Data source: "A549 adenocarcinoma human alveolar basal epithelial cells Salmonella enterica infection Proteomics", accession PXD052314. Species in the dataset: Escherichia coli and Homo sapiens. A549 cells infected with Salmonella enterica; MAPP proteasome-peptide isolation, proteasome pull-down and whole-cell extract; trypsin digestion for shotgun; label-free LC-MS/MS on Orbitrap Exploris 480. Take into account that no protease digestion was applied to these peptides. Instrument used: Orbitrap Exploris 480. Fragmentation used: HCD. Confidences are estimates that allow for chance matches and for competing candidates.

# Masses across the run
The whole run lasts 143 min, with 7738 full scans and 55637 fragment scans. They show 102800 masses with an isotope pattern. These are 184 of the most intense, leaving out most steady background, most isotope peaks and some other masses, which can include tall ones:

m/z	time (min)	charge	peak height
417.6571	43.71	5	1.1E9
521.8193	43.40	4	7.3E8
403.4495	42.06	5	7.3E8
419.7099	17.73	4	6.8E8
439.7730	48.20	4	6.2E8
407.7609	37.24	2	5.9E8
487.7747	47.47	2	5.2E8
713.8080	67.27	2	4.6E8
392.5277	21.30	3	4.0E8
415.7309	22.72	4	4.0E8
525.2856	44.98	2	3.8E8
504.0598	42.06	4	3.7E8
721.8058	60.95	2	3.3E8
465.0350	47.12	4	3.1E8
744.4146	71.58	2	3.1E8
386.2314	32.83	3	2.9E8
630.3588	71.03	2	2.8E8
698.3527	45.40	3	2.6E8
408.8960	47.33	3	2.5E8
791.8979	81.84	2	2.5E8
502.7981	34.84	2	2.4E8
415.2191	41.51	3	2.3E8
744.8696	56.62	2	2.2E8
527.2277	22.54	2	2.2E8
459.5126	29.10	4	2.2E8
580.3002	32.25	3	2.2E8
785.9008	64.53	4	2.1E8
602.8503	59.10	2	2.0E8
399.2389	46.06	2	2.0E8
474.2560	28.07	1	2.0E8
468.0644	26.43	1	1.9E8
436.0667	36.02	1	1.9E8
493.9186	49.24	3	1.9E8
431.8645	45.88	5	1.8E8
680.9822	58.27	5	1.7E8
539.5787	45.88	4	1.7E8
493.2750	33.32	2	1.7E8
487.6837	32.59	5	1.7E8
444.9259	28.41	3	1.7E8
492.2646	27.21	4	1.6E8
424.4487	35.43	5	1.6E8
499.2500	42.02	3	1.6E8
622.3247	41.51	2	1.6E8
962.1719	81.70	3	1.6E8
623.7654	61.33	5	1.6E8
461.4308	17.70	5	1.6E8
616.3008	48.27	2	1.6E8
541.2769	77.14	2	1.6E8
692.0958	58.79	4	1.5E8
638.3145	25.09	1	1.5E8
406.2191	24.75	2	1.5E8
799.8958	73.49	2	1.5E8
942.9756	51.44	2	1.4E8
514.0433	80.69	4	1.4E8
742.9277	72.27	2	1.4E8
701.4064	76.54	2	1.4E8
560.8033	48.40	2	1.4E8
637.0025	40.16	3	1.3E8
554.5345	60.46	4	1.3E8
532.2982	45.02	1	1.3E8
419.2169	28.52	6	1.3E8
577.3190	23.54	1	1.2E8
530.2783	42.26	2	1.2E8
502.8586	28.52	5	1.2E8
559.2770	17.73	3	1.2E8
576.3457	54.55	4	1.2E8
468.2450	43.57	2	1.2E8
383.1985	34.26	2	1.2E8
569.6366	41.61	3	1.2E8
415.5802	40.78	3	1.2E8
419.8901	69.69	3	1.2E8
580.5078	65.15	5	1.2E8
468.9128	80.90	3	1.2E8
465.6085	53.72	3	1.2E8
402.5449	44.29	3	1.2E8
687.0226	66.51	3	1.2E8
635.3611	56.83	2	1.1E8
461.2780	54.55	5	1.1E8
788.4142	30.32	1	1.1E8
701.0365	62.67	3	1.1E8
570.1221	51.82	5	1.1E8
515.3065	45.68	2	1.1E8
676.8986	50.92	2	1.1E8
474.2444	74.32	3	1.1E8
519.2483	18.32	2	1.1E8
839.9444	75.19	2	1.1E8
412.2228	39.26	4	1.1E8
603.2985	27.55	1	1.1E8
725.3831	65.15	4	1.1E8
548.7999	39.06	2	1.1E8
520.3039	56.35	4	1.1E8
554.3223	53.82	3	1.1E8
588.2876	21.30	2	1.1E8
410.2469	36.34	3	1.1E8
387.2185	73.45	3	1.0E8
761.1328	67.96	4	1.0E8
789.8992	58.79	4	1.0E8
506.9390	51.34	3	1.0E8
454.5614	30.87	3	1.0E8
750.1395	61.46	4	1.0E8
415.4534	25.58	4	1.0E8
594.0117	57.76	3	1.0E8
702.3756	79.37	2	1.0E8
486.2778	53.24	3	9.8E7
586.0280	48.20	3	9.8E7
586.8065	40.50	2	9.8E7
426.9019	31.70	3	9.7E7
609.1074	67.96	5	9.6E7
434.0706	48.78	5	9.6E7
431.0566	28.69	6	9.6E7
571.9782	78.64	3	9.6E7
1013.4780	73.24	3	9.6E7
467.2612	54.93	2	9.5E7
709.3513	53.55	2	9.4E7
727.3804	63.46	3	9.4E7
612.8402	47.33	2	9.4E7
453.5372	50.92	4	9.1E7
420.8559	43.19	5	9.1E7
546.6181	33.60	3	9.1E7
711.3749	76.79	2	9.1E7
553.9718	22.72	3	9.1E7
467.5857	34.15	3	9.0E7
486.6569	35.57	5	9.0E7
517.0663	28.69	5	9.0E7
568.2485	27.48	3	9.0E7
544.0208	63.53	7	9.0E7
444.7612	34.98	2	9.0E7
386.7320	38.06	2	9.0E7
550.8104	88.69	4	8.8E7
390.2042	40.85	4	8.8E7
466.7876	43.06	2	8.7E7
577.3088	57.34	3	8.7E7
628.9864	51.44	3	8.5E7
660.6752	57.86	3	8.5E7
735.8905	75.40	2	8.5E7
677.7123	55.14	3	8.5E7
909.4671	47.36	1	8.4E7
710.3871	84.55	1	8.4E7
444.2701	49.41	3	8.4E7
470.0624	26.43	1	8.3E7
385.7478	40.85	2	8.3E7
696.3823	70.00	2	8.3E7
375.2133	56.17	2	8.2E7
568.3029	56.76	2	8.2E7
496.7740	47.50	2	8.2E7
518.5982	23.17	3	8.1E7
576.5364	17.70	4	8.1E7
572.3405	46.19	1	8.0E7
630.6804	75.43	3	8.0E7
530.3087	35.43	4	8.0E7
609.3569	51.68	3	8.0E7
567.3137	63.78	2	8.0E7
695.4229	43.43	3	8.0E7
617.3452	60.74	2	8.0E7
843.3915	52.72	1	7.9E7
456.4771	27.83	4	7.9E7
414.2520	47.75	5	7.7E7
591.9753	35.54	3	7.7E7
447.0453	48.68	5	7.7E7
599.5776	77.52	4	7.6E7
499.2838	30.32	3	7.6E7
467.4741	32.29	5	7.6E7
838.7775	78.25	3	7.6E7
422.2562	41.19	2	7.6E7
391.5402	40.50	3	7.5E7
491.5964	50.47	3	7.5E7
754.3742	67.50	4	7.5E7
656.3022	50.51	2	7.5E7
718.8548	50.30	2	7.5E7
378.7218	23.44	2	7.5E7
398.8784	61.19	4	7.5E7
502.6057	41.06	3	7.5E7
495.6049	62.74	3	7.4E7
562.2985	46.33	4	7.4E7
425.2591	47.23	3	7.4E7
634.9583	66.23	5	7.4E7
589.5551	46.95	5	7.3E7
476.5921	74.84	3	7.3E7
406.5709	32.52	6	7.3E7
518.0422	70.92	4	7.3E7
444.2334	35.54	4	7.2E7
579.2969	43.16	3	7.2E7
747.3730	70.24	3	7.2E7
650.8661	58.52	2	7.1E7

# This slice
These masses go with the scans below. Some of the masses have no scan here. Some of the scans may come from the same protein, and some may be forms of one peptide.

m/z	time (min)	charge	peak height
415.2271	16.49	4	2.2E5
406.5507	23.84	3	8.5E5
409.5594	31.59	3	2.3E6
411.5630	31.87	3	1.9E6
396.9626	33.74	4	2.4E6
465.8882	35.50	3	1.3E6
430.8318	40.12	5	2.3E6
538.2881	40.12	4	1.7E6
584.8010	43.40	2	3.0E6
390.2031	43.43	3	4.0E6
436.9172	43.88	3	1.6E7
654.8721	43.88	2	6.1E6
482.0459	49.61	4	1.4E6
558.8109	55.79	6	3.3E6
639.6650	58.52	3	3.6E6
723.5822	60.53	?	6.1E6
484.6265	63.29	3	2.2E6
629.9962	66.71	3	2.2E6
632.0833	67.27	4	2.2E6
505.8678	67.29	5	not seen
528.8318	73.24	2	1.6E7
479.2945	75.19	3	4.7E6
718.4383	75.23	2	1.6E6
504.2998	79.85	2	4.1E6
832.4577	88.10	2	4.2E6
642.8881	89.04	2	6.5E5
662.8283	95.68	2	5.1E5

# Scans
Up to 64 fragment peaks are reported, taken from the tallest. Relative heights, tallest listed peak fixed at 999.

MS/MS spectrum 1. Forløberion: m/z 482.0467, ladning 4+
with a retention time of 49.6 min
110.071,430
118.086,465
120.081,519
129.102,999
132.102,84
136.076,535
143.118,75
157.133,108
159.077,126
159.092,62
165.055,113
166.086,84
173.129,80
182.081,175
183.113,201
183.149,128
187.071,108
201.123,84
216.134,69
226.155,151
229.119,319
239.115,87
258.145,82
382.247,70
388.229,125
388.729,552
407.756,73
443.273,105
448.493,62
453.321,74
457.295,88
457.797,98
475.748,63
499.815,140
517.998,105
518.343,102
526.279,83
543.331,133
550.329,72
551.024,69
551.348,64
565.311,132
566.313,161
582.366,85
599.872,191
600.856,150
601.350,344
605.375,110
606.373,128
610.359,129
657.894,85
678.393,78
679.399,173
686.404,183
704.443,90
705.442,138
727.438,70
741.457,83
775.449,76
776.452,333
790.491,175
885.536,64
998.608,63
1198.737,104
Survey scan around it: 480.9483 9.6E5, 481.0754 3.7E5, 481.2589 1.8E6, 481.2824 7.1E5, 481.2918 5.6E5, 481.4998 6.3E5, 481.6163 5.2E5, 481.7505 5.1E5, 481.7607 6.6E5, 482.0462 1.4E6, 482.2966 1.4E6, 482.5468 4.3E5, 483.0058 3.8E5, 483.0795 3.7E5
Putative IDs:
1. KMQKKAVAISLPKGVVEV	90%
From: Serpin H1 (SERPINH1, P50454)
What each peak is: y1 (118.086), y2-H2O (229.119), b7(2+) (407.756), b8(2+) (443.273), b9(2+) (499.815), b10(2+) (543.331), b11(2+) (599.872), y14(2+) (705.442), y7 (727.438), b15(2+) (790.491), b8 (885.536), b11 (1198.737)

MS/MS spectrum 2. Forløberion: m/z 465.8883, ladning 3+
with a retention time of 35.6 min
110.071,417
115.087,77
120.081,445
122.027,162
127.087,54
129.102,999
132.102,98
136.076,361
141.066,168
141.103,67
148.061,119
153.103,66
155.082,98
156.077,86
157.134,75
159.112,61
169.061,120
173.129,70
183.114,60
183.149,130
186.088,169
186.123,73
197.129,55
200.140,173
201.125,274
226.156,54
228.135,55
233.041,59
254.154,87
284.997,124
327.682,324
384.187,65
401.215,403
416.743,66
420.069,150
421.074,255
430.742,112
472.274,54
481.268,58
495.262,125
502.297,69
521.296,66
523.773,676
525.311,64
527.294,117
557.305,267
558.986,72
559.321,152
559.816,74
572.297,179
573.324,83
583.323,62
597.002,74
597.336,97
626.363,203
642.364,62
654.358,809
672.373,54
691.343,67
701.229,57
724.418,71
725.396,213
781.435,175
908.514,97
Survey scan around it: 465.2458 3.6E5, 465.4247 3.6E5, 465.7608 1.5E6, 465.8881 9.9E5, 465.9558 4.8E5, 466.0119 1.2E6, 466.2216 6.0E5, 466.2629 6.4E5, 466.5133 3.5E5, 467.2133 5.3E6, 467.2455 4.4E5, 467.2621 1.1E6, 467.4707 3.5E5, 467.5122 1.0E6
Putative IDs:
1. RLQEVPHEGPMC	99%
From: Serine/threonine-protein phosphatase 2A catalytic subunit beta isoform (PPP2CB, P62714) (or a close relative)
What each peak is: imm(H) (110.071), y1 (122.027), b2-NH3(2+) (127.087), b7(2+) (430.742), b8(2+) (495.262), b9(2+) (523.773), b4 (527.294), b10(2+) (572.297), b5 (626.363)

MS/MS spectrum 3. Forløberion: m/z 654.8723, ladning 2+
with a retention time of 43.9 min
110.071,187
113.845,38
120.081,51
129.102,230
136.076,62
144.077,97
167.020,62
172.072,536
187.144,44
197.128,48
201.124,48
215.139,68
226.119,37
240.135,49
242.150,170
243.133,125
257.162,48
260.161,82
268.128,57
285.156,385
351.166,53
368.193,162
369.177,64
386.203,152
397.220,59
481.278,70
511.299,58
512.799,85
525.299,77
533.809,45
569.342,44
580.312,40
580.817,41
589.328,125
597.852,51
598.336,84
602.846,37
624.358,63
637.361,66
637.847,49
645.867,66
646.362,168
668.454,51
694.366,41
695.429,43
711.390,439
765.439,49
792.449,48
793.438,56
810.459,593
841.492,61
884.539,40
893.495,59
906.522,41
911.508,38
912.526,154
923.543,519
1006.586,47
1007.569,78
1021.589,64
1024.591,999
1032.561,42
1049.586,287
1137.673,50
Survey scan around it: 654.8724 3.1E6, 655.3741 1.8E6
Putative IDs:
1. NGLTLVSRAHQL	99%
From: Serine/threonine-protein phosphatase 2A catalytic subunit beta isoform (PPP2CB, P62714) (or a close relative)
What each peak is: imm(H) (110.071), a2 (144.077), b2 (172.072), LT-CO internal (187.144), LT-H2O internal (197.128), LT internal (215.139), y2-H2O (242.150), y2-NH3 (243.133), a3 (257.162), y2 (260.161), b3-NH3 (268.128), b3 (285.156), b4-H2O (368.193), b4-NH3 (369.177), b4 (386.203), y3 (397.220), b5-H2O (481.278), y9(2+) (512.799), b10(2+) (525.299), y10(2+) (569.342), b11-NH3(2+) (580.817), b11(2+) (589.328), y11(2+) (597.852), y5 (624.358), parent-H2O(2+) (645.867), parent-NH3(2+) (646.362), y6-NH3 (694.366), y6 (711.390), y7-H2O (792.449), y7-NH3 (793.438), y7 (810.459), b8 (841.492), y8-NH3 (906.522), b9 (912.526), y8 (923.543), y9-H2O (1006.586), y9-NH3 (1007.569), a10 (1021.589), y9 (1024.591), b10-NH3 (1032.561), b10 (1049.586), y10 (1137.673)

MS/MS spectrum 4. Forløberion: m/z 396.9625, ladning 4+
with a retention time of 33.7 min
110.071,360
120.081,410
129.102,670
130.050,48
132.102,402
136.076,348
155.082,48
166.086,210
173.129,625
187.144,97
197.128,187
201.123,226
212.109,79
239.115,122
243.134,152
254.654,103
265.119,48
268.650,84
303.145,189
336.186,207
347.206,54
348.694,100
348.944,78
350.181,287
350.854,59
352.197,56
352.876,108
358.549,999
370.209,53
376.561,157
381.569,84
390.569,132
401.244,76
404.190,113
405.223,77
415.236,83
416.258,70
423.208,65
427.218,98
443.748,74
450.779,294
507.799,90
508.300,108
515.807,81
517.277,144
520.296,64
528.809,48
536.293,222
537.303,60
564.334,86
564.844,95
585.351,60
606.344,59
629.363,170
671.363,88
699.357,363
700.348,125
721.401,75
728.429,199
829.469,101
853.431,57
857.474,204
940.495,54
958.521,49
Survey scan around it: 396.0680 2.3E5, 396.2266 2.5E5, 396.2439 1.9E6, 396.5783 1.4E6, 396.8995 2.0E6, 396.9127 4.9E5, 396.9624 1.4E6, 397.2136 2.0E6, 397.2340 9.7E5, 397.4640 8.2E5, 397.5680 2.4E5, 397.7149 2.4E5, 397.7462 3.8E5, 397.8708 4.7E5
Putative IDs:
1. HREIYPGSKITHF	99%
From: Magnesium-dependent phosphatase 1 (MDP1, Q86V88)
What each peak is: imm(H) (110.071), imm(F) (120.081), imm(Y) (136.076), y1 (166.086), b3(2+) (212.109), b4(2+) (268.650), y2 (303.145), b5(2+) (350.181), ITH internal (352.197), PGSK internal (370.209), y3 (404.190), b3 (423.208), b7(2+) (427.218), a4 (508.300), y4 (517.277), b4 (536.293), a5 (671.363), b5 (699.357), b7 (853.431)

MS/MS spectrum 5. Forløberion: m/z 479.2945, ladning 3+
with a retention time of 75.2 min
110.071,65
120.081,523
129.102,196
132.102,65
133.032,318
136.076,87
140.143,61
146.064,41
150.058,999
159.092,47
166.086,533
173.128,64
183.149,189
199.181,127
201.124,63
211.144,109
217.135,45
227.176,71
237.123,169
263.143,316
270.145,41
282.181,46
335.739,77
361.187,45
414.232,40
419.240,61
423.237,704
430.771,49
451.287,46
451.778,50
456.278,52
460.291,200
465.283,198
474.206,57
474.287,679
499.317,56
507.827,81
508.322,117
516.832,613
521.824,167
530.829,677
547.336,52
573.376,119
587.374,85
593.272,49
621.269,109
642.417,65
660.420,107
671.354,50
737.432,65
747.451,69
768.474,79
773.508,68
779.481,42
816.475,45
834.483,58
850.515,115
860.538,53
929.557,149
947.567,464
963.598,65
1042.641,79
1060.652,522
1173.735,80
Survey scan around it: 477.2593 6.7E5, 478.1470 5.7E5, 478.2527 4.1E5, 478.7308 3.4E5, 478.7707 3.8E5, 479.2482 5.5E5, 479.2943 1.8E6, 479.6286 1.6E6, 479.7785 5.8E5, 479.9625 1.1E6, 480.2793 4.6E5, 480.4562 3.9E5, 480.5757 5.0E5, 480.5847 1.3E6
Putative IDs:
1. PLAHKLSSLIILM	99%
From: Serpin H1 (SERPINH1, P50454)
What each peak is: imm(H) (110.071), y1 (150.058), LS-CO internal (173.128), a2 (183.149), LI-CO internal (199.181), LS internal (201.124), b2 (211.144), LI internal (227.176), y2 (263.143), b3 (282.181), b4 (419.240), b9-H2O(2+) (465.283), b9(2+) (474.287), b10-H2O(2+) (521.824), b10(2+) (530.829), b5 (547.336), b11(2+) (587.374), b6 (660.420), b7 (747.451), b8-H2O (816.475), b8 (834.483), b9-H2O (929.557), b9 (947.567), b10-H2O (1042.641), b10 (1060.652), b11 (1173.735)

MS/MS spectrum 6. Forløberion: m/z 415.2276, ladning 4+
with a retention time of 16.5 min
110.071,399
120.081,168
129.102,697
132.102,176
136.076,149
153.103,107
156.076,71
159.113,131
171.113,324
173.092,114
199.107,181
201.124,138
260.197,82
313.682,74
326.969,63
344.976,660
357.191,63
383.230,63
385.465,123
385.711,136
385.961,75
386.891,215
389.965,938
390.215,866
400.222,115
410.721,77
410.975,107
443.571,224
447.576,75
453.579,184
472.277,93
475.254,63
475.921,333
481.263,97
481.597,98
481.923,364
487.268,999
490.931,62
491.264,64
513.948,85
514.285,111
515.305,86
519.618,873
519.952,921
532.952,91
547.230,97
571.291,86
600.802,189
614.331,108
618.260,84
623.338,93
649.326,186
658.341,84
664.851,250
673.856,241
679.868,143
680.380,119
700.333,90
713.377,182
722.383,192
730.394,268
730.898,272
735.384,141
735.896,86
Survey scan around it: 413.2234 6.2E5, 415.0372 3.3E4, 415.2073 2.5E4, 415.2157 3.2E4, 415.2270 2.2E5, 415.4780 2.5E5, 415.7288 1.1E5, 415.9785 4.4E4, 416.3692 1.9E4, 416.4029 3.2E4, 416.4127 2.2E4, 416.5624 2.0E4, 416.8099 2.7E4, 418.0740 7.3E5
Putative IDs: not identified

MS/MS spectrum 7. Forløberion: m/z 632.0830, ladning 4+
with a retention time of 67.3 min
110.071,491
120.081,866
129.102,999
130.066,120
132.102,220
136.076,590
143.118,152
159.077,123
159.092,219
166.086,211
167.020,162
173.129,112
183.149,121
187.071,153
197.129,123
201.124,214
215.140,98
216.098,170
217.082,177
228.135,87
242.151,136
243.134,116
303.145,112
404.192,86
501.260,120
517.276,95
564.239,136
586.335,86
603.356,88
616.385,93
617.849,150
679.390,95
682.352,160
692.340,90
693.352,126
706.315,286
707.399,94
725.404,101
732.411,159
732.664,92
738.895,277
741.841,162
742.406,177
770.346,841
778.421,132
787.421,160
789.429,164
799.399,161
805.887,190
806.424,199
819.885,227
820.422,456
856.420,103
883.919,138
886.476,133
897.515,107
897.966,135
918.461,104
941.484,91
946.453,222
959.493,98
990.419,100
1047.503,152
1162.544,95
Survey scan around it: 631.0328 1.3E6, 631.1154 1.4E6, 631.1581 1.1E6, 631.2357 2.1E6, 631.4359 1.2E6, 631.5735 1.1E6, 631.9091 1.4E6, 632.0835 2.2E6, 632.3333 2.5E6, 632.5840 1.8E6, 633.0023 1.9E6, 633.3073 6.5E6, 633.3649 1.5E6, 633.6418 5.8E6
Against scan 4, the neutral mass is about 940.48 Da heavier. Shared peaks include scan 4's y1, y2, y3 and y4. Moved by the same mass, divided by the ion's charge: that scan's b3(2+) to 682.352 (b10(2+) here), b4(2+) to 738.895 (b11(2+) here), b5(2+) to 820.422 (b12(2+) here).
Putative IDs:
1. DLFRYFVHREIYPGSKITHF	99%
From: Magnesium-dependent phosphatase 1 (MDP1, Q86V88)
What each peak is: imm(H) (110.071), imm(F) (120.081), imm(Y) (136.076), y1 (166.086), a2 (201.124), y2 (303.145), y3 (404.192), y4 (517.276), b10(2+) (682.352), y6 (732.411), b11(2+) (738.895), b19(3+) (787.421), y7 (789.429), b12(2+) (820.422), y8 (886.476), b7 (941.484)

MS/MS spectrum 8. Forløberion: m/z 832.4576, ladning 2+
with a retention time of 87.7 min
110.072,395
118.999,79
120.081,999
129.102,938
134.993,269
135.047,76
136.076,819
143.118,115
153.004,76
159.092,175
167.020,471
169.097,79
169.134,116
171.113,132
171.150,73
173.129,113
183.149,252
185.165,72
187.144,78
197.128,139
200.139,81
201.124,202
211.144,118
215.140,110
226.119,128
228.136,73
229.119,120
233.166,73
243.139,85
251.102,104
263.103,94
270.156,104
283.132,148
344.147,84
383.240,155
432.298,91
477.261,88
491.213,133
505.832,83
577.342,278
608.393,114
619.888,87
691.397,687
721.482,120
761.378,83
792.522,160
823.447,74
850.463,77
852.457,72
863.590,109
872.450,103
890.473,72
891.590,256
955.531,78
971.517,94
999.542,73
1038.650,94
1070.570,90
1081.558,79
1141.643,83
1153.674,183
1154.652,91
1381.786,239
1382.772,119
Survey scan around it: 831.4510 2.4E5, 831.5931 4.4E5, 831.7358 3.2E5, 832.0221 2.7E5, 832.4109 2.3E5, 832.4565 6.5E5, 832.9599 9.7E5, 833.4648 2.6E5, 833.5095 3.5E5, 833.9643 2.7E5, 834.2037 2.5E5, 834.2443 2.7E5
Putative IDs:
1. (ac)-ARLPKLAVFDLDYT	99%
From: Magnesium-dependent phosphatase 1 (MDP1, Q86V88)
What each peak is: imm(F) (120.081), imm(Y) (136.076), AV-CO internal (143.118), AV internal (171.113), LP-CO internal (183.149), DL-CO internal (201.124), LP internal (211.144), DL internal (229.119), FD internal (263.103), b2 (270.156), y2 (283.132), DLD internal (344.147), b3 (383.240), FDLD internal (491.213), b10(2+) (577.342), b5 (608.393), b12(2+) (691.397), b6 (721.482), b7 (792.522), parent-H2O(2+) (823.447), a8 (863.590), b8 (891.590), b9 (1038.650), b10 (1153.674), b12 (1381.786)

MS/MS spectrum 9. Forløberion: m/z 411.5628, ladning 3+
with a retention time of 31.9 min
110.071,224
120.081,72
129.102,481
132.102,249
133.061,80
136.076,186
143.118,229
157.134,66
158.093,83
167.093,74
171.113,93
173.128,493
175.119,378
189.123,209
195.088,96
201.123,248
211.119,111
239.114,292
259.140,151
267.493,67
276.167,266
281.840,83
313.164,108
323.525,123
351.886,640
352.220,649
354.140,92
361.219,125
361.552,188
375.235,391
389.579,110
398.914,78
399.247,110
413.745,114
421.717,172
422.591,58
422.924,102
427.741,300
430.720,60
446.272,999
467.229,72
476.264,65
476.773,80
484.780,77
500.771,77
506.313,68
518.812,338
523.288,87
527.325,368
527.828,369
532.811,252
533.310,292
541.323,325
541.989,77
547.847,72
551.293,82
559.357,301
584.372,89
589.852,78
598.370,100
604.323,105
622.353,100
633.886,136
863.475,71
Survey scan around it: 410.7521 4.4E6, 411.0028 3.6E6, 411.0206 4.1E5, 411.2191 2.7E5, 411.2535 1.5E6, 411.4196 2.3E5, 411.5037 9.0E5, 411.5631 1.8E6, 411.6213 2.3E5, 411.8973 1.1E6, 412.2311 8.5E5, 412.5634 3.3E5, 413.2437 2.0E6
Putative IDs:
1. THDLQKHLAGL	90%
From: Serpin H1 (SERPINH1, P50454)
What each peak is: imm(H) (110.071), y1 (132.102), y2-H2O (171.113), y2 (189.123), a2 (211.119), b2 (239.114), b3 (354.140), b7-H2O(2+) (421.717), b7(2+) (430.720), b4 (467.229), b10(2+) (551.293)

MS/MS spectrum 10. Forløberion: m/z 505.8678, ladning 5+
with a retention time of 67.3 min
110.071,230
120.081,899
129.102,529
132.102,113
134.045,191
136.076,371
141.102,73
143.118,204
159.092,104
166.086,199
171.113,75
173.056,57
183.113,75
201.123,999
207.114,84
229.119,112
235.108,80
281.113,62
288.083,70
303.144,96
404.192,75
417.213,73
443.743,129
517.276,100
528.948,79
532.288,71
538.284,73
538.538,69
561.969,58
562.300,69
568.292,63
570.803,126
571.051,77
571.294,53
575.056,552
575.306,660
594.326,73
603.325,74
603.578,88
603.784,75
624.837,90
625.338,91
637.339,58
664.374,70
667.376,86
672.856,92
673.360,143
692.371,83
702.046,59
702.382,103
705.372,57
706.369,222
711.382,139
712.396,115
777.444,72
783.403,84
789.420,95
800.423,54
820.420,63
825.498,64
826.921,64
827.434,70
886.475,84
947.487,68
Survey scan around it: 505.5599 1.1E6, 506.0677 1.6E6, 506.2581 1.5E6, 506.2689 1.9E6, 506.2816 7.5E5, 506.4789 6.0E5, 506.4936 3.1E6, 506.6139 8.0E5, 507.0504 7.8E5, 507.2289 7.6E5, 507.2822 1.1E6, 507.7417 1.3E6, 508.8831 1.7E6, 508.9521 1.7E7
The same neutral mass as scan 7, in a different charge state and at about the same time. Recurring here: scan 7's b12(2+), y1, y2, y3, y4, y7 and y8.
Putative IDs:
1. DLFRYFVHREIYPGSKITHF	99%
From: Magnesium-dependent phosphatase 1 (MDP1, Q86V88)
What each peak is: imm(H) (110.071), imm(F) (120.081), imm(Y) (136.076), y1 (166.086), a2 (201.123), b2 (229.119), y2 (303.144), y3 (404.192), y8(2+) (443.743), y4 (517.276), y13(3+) (528.948), b4 (532.288), y14(3+) (561.969), REIY internal (562.300), y11-H2O(2+) (637.339), y7 (789.420), b12(2+) (820.420), y8 (886.475)

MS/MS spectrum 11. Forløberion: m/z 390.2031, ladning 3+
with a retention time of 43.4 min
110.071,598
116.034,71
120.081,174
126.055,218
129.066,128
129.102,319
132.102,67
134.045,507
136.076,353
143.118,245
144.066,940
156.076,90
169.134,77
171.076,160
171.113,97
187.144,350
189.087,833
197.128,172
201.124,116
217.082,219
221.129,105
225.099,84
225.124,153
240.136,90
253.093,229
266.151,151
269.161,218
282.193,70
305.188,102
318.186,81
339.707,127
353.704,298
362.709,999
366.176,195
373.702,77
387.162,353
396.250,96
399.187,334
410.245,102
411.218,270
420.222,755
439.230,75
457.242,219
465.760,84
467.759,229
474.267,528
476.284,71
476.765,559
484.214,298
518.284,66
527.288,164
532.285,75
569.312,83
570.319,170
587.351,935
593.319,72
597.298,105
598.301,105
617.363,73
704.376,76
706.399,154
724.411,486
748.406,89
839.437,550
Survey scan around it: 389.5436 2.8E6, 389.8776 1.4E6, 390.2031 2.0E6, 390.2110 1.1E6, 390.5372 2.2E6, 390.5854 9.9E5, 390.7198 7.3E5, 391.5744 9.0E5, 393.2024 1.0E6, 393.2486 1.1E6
Putative IDs:
1. DTLDHIRALD	99%
From: Serine/threonine-protein phosphatase 2A catalytic subunit beta isoform (PPP2CB, P62714) (or a close relative)
What each peak is: imm(H) (110.071), y1-H2O (116.034), y1 (134.045), a2 (189.087), b2 (217.082), DH-CO internal (225.099), DH internal (253.093), y6-H2O(2+) (353.704), y6(2+) (362.709), LDH internal (366.176), y7-H2O(2+) (411.218), y7(2+) (420.222), y4-NH3 (457.242), y8-H2O(2+) (467.759), y4 (474.267), y8(2+) (476.765), b9(2+) (518.284), y9(2+) (527.288), y5-NH3 (570.319), y5 (587.351), y6-H2O (706.399), y6 (724.411), y7 (839.437)

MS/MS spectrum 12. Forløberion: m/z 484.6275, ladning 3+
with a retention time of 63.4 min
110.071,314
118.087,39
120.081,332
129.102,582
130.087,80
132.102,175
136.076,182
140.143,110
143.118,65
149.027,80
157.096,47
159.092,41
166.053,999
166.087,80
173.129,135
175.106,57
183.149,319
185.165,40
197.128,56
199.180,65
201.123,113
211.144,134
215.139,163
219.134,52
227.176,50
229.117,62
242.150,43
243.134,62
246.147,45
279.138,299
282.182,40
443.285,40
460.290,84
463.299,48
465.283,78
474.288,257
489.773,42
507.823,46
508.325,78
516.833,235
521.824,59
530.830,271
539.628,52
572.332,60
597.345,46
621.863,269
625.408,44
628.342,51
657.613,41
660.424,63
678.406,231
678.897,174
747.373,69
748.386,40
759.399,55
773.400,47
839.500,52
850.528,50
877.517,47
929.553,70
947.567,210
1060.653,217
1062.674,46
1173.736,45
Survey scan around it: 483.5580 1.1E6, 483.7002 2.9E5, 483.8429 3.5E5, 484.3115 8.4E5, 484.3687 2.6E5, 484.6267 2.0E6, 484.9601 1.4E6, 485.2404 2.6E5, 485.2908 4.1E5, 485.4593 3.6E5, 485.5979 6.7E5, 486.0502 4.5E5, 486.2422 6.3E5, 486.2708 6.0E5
Relative to scan 5, the neutral mass is about 16.00 Da heavier. Shared peaks include scan 5's b2, b3, b6, b9, b9(2+), b10, b10(2+) and b11. Moved by the same mass: that scan's y1 to 166.053, y2 to 279.138.
Putative IDs:
1. PLAHKLSSLIILM(ox)	99%
From: Serpin H1 (SERPINH1, P50454)
What each peak is: imm(H) (110.071), y1 (166.053), LS-CO internal (173.129), a2 (183.149), LI-CO internal (199.180), LS internal (201.123), b2 (211.144), y2-CH4SO (215.139), LI internal (227.176), y2 (279.138), b3 (282.182), b9-H2O(2+) (465.283), b9(2+) (474.288), b10-H2O(2+) (521.824), b10(2+) (530.830), b6 (660.424), b9-H2O (929.553), b9 (947.567), b10 (1060.653), b11 (1173.736)

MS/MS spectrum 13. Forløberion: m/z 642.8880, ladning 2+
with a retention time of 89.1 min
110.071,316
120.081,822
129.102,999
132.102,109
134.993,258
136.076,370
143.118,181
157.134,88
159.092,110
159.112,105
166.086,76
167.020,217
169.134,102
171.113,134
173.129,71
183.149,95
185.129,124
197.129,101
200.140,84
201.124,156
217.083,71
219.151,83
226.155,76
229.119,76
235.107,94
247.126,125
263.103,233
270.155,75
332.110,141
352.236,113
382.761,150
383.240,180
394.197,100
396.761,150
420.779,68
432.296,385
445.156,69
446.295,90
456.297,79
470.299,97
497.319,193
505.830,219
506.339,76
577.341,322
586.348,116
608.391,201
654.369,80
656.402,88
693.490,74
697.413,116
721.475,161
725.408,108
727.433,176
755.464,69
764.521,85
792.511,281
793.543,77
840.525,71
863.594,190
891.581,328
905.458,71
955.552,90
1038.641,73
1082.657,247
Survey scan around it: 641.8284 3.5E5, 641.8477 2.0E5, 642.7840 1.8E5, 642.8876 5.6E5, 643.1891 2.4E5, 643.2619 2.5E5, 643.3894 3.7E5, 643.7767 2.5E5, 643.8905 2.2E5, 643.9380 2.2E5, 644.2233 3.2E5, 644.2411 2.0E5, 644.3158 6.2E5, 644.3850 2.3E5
Against scan 8, the neutral mass is about 379.14 Da lighter. Shared peaks include scan 8's b2, b3, b5, b6, b7, b8, b9 and b10(2+).
Putative IDs:
1. (ac)-ARLPKLAVFDL	99%
From: Magnesium-dependent phosphatase 1 (MDP1, Q86V88)
What each peak is: imm(F) (120.081), y1 (132.102), y2-H2O (229.119), y2 (247.126), b2 (270.155), b6-H2O(2+) (352.236), b3 (383.240), y3 (394.197), b7(2+) (396.761), b8(2+) (446.295), b10(2+) (577.341), b5 (608.391), b6 (721.475), b7 (792.511), b8 (891.581), b9 (1038.641)

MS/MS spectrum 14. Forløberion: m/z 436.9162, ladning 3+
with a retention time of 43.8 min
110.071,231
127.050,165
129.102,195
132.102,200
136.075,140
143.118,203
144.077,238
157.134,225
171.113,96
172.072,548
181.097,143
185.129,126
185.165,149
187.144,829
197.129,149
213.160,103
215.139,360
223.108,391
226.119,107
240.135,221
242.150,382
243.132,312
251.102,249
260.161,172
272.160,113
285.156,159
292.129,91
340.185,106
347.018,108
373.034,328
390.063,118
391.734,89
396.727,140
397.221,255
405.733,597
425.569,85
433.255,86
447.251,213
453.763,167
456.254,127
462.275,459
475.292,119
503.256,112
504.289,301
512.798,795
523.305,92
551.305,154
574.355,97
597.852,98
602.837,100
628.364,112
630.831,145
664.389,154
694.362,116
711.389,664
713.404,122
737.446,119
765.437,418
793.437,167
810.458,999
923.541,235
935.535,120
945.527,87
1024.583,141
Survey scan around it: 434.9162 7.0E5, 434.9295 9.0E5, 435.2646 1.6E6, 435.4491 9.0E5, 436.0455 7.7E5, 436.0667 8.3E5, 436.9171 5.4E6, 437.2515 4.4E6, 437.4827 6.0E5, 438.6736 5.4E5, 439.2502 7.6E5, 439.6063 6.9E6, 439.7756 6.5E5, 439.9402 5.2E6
Same neutral mass as scan 3, at another charge and at about the same time. The peaks in common include scan 3's y2, y3, y6, y7, y8, y9, y9(2+) and y11(2+).
Putative IDs:
1. NGLTLVSRAHQL	99%
From: Serine/threonine-protein phosphatase 2A catalytic subunit beta isoform (PPP2CB, P62714) (or a close relative)
What each peak is: imm(H) (110.071), y1 (132.102), GL-CO internal (143.118), a2 (144.077), GL internal (171.113), b2 (172.072), LV-CO internal (185.165), LT-CO internal (187.144), LT-H2O internal (197.129), LV internal (213.160), LT internal (215.139), y4-NH3(2+) (226.119), y2-H2O (242.150), y2-NH3 (243.132), y2 (260.161), GLT internal (272.160), b3 (285.156), y7-H2O(2+) (396.727), y3 (397.221), y7(2+) (405.733), y8-NH3(2+) (453.763), y8(2+) (462.275), y9-NH3(2+) (504.289), y9(2+) (512.798), y11(2+) (597.852), y6-NH3 (694.362), y6 (711.389), y7-NH3 (793.437), y7 (810.458), y8 (923.541), y9 (1024.583)

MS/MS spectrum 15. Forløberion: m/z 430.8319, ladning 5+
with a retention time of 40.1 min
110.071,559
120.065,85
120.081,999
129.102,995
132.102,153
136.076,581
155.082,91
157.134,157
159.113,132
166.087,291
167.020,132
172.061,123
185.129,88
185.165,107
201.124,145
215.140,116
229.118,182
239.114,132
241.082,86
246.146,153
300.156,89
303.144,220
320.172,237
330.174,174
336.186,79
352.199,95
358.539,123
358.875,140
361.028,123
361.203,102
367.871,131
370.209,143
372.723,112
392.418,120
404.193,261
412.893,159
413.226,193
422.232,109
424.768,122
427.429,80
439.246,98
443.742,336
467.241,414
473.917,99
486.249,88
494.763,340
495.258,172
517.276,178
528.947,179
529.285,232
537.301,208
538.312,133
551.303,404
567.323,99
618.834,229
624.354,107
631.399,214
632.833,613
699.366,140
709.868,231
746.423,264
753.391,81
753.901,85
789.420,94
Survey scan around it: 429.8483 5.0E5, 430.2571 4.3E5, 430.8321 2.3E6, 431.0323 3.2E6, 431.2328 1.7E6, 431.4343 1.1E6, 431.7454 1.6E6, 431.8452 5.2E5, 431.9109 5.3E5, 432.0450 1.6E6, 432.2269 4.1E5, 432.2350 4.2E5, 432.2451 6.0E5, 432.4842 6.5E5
Compared with scan 10, the neutral mass is about 375.18 Da lighter. Recurring here: scan 10's y1, y2, y3, y4, y7, y8(2+) and y13(3+). Moved by the same mass, divided by the ion's charge: that scan's b12(2+) to 632.833 (b9(2+) here).
Putative IDs:
1. RYFVHREIYPGSKITHF	99%
From: Magnesium-dependent phosphatase 1 (MDP1, Q86V88)
What each peak is: imm(H) (110.071), imm(F) (120.081), imm(Y) (136.076), PG internal (155.082), y1 (166.087), IT internal (215.140), TH internal (239.114), y2 (303.144), b2 (320.172), b7(3+) (330.174), ITH internal (352.199), b8(3+) (367.871), PGSK internal (370.209), y3 (404.193), b9(3+) (422.232), parent-NH3(5+) (427.429), a3 (439.246), y8(2+) (443.742), b3 (467.241), b7-NH3(2+) (486.249), b7(2+) (494.763), y4 (517.276), y13(3+) (528.947), y13(3+)+i (529.285), b8(2+) (551.303), b9(2+) (632.833), b11(2+) (709.868), b12(2+) (753.391), y7 (789.420)

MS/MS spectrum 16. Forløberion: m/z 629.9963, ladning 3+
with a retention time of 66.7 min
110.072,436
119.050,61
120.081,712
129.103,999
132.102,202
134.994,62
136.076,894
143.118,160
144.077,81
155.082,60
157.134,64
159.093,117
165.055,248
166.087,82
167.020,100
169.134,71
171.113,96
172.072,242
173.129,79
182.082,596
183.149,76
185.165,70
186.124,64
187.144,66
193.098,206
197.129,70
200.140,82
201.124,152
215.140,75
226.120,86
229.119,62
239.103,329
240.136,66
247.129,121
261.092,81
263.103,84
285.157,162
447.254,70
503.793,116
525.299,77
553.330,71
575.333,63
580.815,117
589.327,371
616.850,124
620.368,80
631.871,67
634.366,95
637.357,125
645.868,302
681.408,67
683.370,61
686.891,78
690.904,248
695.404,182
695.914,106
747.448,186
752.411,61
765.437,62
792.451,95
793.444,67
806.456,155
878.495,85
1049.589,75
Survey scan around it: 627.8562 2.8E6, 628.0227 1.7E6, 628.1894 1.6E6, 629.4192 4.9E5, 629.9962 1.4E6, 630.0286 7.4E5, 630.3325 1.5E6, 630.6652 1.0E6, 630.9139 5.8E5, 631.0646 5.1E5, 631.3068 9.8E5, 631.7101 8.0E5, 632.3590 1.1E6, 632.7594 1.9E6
Compared with scan 3, the neutral mass is about 579.24 Da heavier. Shared peaks include that scan's b2, b3, b10, b10(2+) and b11(2+).
Putative IDs:
1. NGLTLVSRAHQLVMEGY	99%
From: Serine/threonine-protein phosphatase 2A catalytic subunit beta isoform (PPP2CB, P62714) (or a close relative)
What each peak is: imm(H) (110.072), imm(Y) (136.076), a2 (144.077), b2 (172.072), y1 (182.082), y2 (239.103), b3 (285.157), b10(2+) (525.299), b11-NH3(2+) (580.815), b11(2+) (589.327), b12-NH3(2+) (637.357), b12(2+) (645.868), b13-NH3(2+) (686.891), b13(2+) (695.404), b14-NH3(2+) (752.411), b10 (1049.589)

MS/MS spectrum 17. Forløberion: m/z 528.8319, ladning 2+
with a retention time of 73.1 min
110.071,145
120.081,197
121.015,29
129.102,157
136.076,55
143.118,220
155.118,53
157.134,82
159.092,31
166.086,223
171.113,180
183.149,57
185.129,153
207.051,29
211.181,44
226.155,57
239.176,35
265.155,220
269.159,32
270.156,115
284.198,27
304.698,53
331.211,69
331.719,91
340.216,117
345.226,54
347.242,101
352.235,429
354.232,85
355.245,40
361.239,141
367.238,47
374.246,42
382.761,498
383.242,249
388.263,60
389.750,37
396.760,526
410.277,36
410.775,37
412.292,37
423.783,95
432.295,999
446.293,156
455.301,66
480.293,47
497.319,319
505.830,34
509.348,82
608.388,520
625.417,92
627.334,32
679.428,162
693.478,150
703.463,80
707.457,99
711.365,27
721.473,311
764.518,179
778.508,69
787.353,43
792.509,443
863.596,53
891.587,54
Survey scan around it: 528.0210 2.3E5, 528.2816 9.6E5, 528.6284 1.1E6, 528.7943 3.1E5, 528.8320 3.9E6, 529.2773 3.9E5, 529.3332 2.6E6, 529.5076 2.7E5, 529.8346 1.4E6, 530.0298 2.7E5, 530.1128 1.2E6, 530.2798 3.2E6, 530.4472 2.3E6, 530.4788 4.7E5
Against scan 13, this peptide measures about 228.11 Da lighter. The peaks in common include scan 13's b2, b3, b5, b6, b7, b7(2+) and b8(2+). Moved by the same mass: that scan's y3 to 166.086 (y1 here).
Putative IDs:
1. (ac)-ARLPKLAVF	99%
From: Magnesium-dependent phosphatase 1 (MDP1, Q86V88)
What each peak is: imm(F) (120.081), AV-CO internal (143.118), LA-CO internal (157.134), y1 (166.086), AV internal (171.113), LA internal (185.129), PK internal (226.155), y2 (265.155), b2 (270.156), LAV internal (284.198), b5(2+) (304.698), b6-H2O(2+) (352.235), a3 (355.245), b6(2+) (361.239), b3 (383.242), b7(2+) (396.760), PKLA internal (410.277), KLAV internal (412.292), b8(2+) (446.293), b4 (480.293), PKLAV internal (509.348), b5 (608.388), a6 (693.478), b6-H2O (703.463), b6 (721.473), a7 (764.518), b7 (792.509)

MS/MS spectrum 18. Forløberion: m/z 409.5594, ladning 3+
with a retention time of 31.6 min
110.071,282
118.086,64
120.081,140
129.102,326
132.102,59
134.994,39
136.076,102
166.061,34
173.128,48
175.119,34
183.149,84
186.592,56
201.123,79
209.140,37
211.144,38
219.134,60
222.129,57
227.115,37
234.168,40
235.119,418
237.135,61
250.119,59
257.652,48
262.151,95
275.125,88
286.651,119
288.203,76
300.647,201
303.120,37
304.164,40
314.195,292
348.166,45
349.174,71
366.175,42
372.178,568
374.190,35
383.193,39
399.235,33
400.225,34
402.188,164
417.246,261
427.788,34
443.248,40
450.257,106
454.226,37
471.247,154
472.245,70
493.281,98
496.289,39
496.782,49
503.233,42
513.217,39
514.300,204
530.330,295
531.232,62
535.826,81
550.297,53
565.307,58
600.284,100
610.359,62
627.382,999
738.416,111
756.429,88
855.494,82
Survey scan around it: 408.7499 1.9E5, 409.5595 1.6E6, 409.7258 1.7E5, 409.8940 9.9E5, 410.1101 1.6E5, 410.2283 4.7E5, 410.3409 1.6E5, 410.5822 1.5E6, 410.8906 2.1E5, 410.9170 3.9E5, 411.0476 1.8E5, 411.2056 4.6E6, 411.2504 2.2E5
Putative IDs:
1. PHHVEPLERL	99%
From: Serpin H1 (SERPINH1, P50454)
What each peak is: imm(H) (110.071), y1 (132.102), PL-CO internal (183.149), b3(2+) (186.592), HV-CO internal (209.140), PL internal (211.144), b2 (235.119), HV internal (237.135), HH internal (275.125), y2 (288.203), b5(2+) (300.647), y5(2+) (314.195), HVE-H2O internal (348.166), b6(2+) (349.174), HVE internal (366.175), b3 (372.178), y3-H2O (399.235), y3 (417.246), b4 (471.247), PLER internal (496.289), y8(2+) (496.782), HHVE internal (503.233), y4 (530.330), y9(2+) (565.307), b5 (600.284), y5-NH3 (610.359), y5 (627.382), y6-H2O (738.416), y6 (756.429), y7 (855.494)

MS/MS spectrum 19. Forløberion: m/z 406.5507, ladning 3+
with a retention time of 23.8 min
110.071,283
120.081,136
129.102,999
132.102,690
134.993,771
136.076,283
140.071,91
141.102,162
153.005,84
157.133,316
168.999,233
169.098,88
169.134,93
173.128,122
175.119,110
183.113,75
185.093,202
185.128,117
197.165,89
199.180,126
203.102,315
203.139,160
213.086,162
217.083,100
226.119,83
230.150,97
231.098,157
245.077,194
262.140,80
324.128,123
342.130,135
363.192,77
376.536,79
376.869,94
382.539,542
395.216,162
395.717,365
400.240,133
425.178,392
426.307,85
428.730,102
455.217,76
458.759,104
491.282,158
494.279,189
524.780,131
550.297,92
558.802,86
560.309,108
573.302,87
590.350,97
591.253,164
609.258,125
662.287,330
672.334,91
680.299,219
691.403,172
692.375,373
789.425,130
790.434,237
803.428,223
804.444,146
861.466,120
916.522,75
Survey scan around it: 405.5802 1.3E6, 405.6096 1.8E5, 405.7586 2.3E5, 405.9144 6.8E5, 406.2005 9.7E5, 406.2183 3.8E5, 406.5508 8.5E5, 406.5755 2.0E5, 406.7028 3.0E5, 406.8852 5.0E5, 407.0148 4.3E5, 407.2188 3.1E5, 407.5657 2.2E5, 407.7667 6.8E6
Putative IDs:
1. TEAIDKNKADL	99%
From: Serpin H1 (SERPINH1, P50454)
What each peak is: y1 (132.102), a2 (203.102), b2-H2O (213.086), b2 (231.098), y8(2+) (458.759), y9(2+) (494.279), y10(2+) (558.802), y5 (560.309), y7 (803.428), y8 (916.522)

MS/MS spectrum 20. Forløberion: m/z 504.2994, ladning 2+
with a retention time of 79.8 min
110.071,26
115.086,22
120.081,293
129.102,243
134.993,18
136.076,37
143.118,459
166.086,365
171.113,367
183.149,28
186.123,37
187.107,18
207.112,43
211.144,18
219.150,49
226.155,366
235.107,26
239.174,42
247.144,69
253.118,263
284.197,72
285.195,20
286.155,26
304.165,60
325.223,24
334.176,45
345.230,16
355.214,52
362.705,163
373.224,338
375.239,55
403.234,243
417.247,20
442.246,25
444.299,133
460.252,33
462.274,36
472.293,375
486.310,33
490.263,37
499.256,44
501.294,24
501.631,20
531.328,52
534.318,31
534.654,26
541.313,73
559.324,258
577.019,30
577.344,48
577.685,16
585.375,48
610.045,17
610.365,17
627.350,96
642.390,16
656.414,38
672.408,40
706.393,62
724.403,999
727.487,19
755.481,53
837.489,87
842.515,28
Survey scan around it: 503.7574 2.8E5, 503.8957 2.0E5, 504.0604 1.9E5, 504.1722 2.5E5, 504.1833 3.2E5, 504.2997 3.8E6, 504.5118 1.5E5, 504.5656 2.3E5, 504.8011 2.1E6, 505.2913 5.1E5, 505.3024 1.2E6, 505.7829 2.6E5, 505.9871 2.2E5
Putative IDs:
1. GLIPKFVSF	99%
From: Importin subunit alpha-1 (KPNA2, P52292)
What each peak is: imm(F) (120.081), a2 (143.118), y1 (166.086), b2 (171.113), IP-CO internal (183.149), VS internal (187.107), IP internal (211.144), FV-CO internal (219.150), PK internal (226.155), y2-H2O (235.107), FV internal (247.144), y2 (253.118), b3 (284.197), y3-H2O (334.176), y6(2+) (362.705), PKF internal (373.224), KFV internal (375.239), KFVS internal (462.274), PKFV internal (472.293), IPKF internal (486.310), y4 (499.256), PKFVS internal (559.324), y5 (627.350), b6 (656.414), y6-H2O (706.393), y6 (724.403), a7 (727.487), b7 (755.481), y7 (837.489), b8 (842.515)

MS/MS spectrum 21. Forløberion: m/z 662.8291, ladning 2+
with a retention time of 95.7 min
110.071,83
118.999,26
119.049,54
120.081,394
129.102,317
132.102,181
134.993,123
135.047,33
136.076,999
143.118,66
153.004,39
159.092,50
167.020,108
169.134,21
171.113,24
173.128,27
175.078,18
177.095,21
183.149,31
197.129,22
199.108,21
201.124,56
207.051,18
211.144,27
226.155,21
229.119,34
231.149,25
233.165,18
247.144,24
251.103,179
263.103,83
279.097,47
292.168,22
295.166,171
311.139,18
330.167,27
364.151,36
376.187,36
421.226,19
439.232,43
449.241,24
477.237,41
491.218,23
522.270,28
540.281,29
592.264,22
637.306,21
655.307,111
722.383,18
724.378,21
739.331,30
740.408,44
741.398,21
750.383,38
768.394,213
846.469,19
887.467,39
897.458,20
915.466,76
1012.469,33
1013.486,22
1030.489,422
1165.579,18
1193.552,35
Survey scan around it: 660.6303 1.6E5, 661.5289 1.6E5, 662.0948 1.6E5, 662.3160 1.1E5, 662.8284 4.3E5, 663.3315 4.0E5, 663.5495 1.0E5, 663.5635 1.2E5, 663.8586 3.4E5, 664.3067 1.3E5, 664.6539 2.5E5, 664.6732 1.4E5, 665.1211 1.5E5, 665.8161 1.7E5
Putative IDs:
1. KYFTDLFDYL	99%
From: Serine/threonine-protein phosphatase 2A catalytic subunit beta isoform (PPP2CB, P62714) (or a close relative)
What each peak is: imm(F) (120.081), y1 (132.102), imm(Y) (136.076), DL-CO internal (201.124), DL internal (229.119), DY-CO internal (251.103), FD internal (263.103), DY internal (279.097), b2 (292.168), y2 (295.166), YF internal (311.139), TDL internal (330.167), FTD internal (364.151), b6-NH3(2+) (376.187), b3-H2O (421.226), b3 (439.232), FTDL internal (477.237), b4-H2O (522.270), b4 (540.281), b5 (655.307), b6-H2O (750.383), b6 (768.394), a7 (887.467), b7-H2O (897.458), b7 (915.466), b8-H2O (1012.469), b8 (1030.489), b9 (1193.552)

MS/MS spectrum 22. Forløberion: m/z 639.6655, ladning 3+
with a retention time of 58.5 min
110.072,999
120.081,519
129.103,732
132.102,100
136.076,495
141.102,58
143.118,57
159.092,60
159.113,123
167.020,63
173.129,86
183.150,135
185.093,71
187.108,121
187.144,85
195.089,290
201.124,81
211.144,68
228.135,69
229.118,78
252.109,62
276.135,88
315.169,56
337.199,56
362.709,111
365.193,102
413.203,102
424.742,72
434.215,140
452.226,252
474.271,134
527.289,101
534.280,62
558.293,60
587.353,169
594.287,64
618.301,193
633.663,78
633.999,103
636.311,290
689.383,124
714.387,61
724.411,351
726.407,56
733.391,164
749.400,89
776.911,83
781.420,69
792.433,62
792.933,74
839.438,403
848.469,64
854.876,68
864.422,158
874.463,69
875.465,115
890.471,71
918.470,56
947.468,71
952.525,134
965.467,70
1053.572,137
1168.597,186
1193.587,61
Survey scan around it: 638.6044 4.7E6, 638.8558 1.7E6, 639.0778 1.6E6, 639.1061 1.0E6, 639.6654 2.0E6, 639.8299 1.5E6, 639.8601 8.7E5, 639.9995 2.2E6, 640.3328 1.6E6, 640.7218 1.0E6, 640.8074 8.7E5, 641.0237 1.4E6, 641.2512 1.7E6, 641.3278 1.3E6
Relative to scan 11, this peptide measures about 748.39 Da heavier. Shared peaks include that scan's y4, y5, y6, y6(2+), y7 and y9(2+). Moved by the same mass: that scan's b2 to 965.467 (b10 here).
Putative IDs:
1. HGGLSPSIDTLDHIRALD	99%
From: Serine/threonine-protein phosphatase 2A catalytic subunit beta isoform (PPP2CB, P62714) (or a close relative)
What each peak is: imm(H) (110.072), LS-CO internal (173.129), SP internal (185.093), b2 (195.089), LS internal (201.124), GGL internal (228.135), y2-H2O (229.118), b3 (252.109), GGLS internal (315.169), a4 (337.199), y6(2+) (362.709), b4 (365.193), PSID internal (413.203), b5-H2O (434.215), b5 (452.226), y4 (474.271), y9(2+) (527.289), y5 (587.353), b7-H2O (618.301), parent-H2O(3+) (633.663), parent-NH3(3+) (633.999), b7 (636.311), y6 (724.411), y13(2+) (733.391), b8 (749.400), y14(2+) (776.911), y7 (839.438), b9 (864.422), y17(2+) (890.471), b10-H2O (947.468), y8 (952.525), b10 (965.467), y9 (1053.572), y10 (1168.597), b12 (1193.587)

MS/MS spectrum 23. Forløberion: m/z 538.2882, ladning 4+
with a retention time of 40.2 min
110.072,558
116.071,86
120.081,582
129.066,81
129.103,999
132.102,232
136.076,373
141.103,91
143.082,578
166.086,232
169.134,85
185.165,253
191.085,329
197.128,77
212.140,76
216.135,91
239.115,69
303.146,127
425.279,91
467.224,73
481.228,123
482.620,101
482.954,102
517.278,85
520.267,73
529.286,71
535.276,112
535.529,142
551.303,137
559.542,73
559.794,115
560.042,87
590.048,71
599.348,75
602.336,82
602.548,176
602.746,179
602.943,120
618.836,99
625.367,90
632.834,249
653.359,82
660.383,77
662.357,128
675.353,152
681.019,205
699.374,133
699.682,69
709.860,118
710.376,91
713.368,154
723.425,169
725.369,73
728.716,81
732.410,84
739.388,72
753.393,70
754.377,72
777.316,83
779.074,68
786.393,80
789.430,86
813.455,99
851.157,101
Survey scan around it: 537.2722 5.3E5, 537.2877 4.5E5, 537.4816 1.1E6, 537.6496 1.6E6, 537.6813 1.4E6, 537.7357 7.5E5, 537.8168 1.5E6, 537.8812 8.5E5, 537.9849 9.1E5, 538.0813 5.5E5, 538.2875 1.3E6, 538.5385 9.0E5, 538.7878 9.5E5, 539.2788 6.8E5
The same neutral mass as scan 15, at another charge and at about the same time. The peaks in common include that scan's b8(2+), b9(2+), b12(2+), y1, y2, y4 and y7.
Putative IDs:
1. RYFVHREIYPGSKITHF	99%
From: Magnesium-dependent phosphatase 1 (MDP1, Q86V88)
What each peak is: imm(H) (110.072), imm(F) (120.081), imm(Y) (136.076), y1 (166.086), y2 (303.146), y4 (517.278), b8(2+) (551.303), b9(2+) (632.834), b16(3+) (662.357), y6 (732.410), b12(2+) (753.393), y7 (789.430)

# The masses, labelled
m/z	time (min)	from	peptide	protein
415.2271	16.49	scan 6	unknown	-
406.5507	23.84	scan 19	TEAIDKNKADL	SERPINH1
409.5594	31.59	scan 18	PHHVEPLERL	SERPINH1
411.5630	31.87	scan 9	THDLQKHLAGL	SERPINH1
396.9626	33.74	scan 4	HREIYPGSKITHF	MDP1
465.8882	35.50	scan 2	RLQEVPHEGPMC	PPP2CB (or a close relative)
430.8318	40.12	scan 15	RYFVHREIYPGSKITHF	MDP1
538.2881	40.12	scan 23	RYFVHREIYPGSKITHF	MDP1
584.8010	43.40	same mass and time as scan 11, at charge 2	DTLDHIRALD	PPP2CB (or a close relative)
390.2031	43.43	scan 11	DTLDHIRALD	PPP2CB (or a close relative)
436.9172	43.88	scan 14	NGLTLVSRAHQL	PPP2CB (or a close relative)
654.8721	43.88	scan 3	NGLTLVSRAHQL	PPP2CB (or a close relative)
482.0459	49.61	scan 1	KMQKKAVAISLPKGVVEV	SERPINH1
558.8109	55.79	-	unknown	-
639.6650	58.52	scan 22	HGGLSPSIDTLDHIRALD	PPP2CB (or a close relative)
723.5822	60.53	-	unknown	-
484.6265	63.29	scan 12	PLAHKLSSLIILM(ox)	SERPINH1
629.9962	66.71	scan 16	NGLTLVSRAHQLVMEGY	PPP2CB (or a close relative)
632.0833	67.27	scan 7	DLFRYFVHREIYPGSKITHF	MDP1
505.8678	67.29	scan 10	DLFRYFVHREIYPGSKITHF	MDP1
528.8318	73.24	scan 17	(ac)-ARLPKLAVF	MDP1
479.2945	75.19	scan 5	PLAHKLSSLIILM	SERPINH1
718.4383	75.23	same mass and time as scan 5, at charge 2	PLAHKLSSLIILM	SERPINH1
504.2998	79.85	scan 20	GLIPKFVSF	KPNA2
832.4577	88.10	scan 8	(ac)-ARLPKLAVFDLDYT	MDP1
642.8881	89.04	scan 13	(ac)-ARLPKLAVFDL	MDP1
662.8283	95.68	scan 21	KYFTDLFDYL	PPP2CB (or a close relative)

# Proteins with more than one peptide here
- Scans 1, 5, 9, 12, 18 and 19: 5 peptides of Serpin H1 (SERPINH1, P50454). These scans cover residues 259-281, 296-324 and 327-337 of its 418 residues.
- Scans 2, 3, 11, 14, 16, 21 and 22: 6 peptides of Serine/threonine-protein phosphatase 2A catalytic subunit beta isoform (PPP2CB, P62714). These scans cover residues 144-153, 167-196 and 232-248 of its 309 residues. Each could also come from a close relative.
- Scans 4, 7, 8, 10, 13, 15, 17 and 23: 6 peptides of Magnesium-dependent phosphatase 1 (MDP1, Q86V88). These scans cover residues 2-15 and 85-104 of its 176 residues.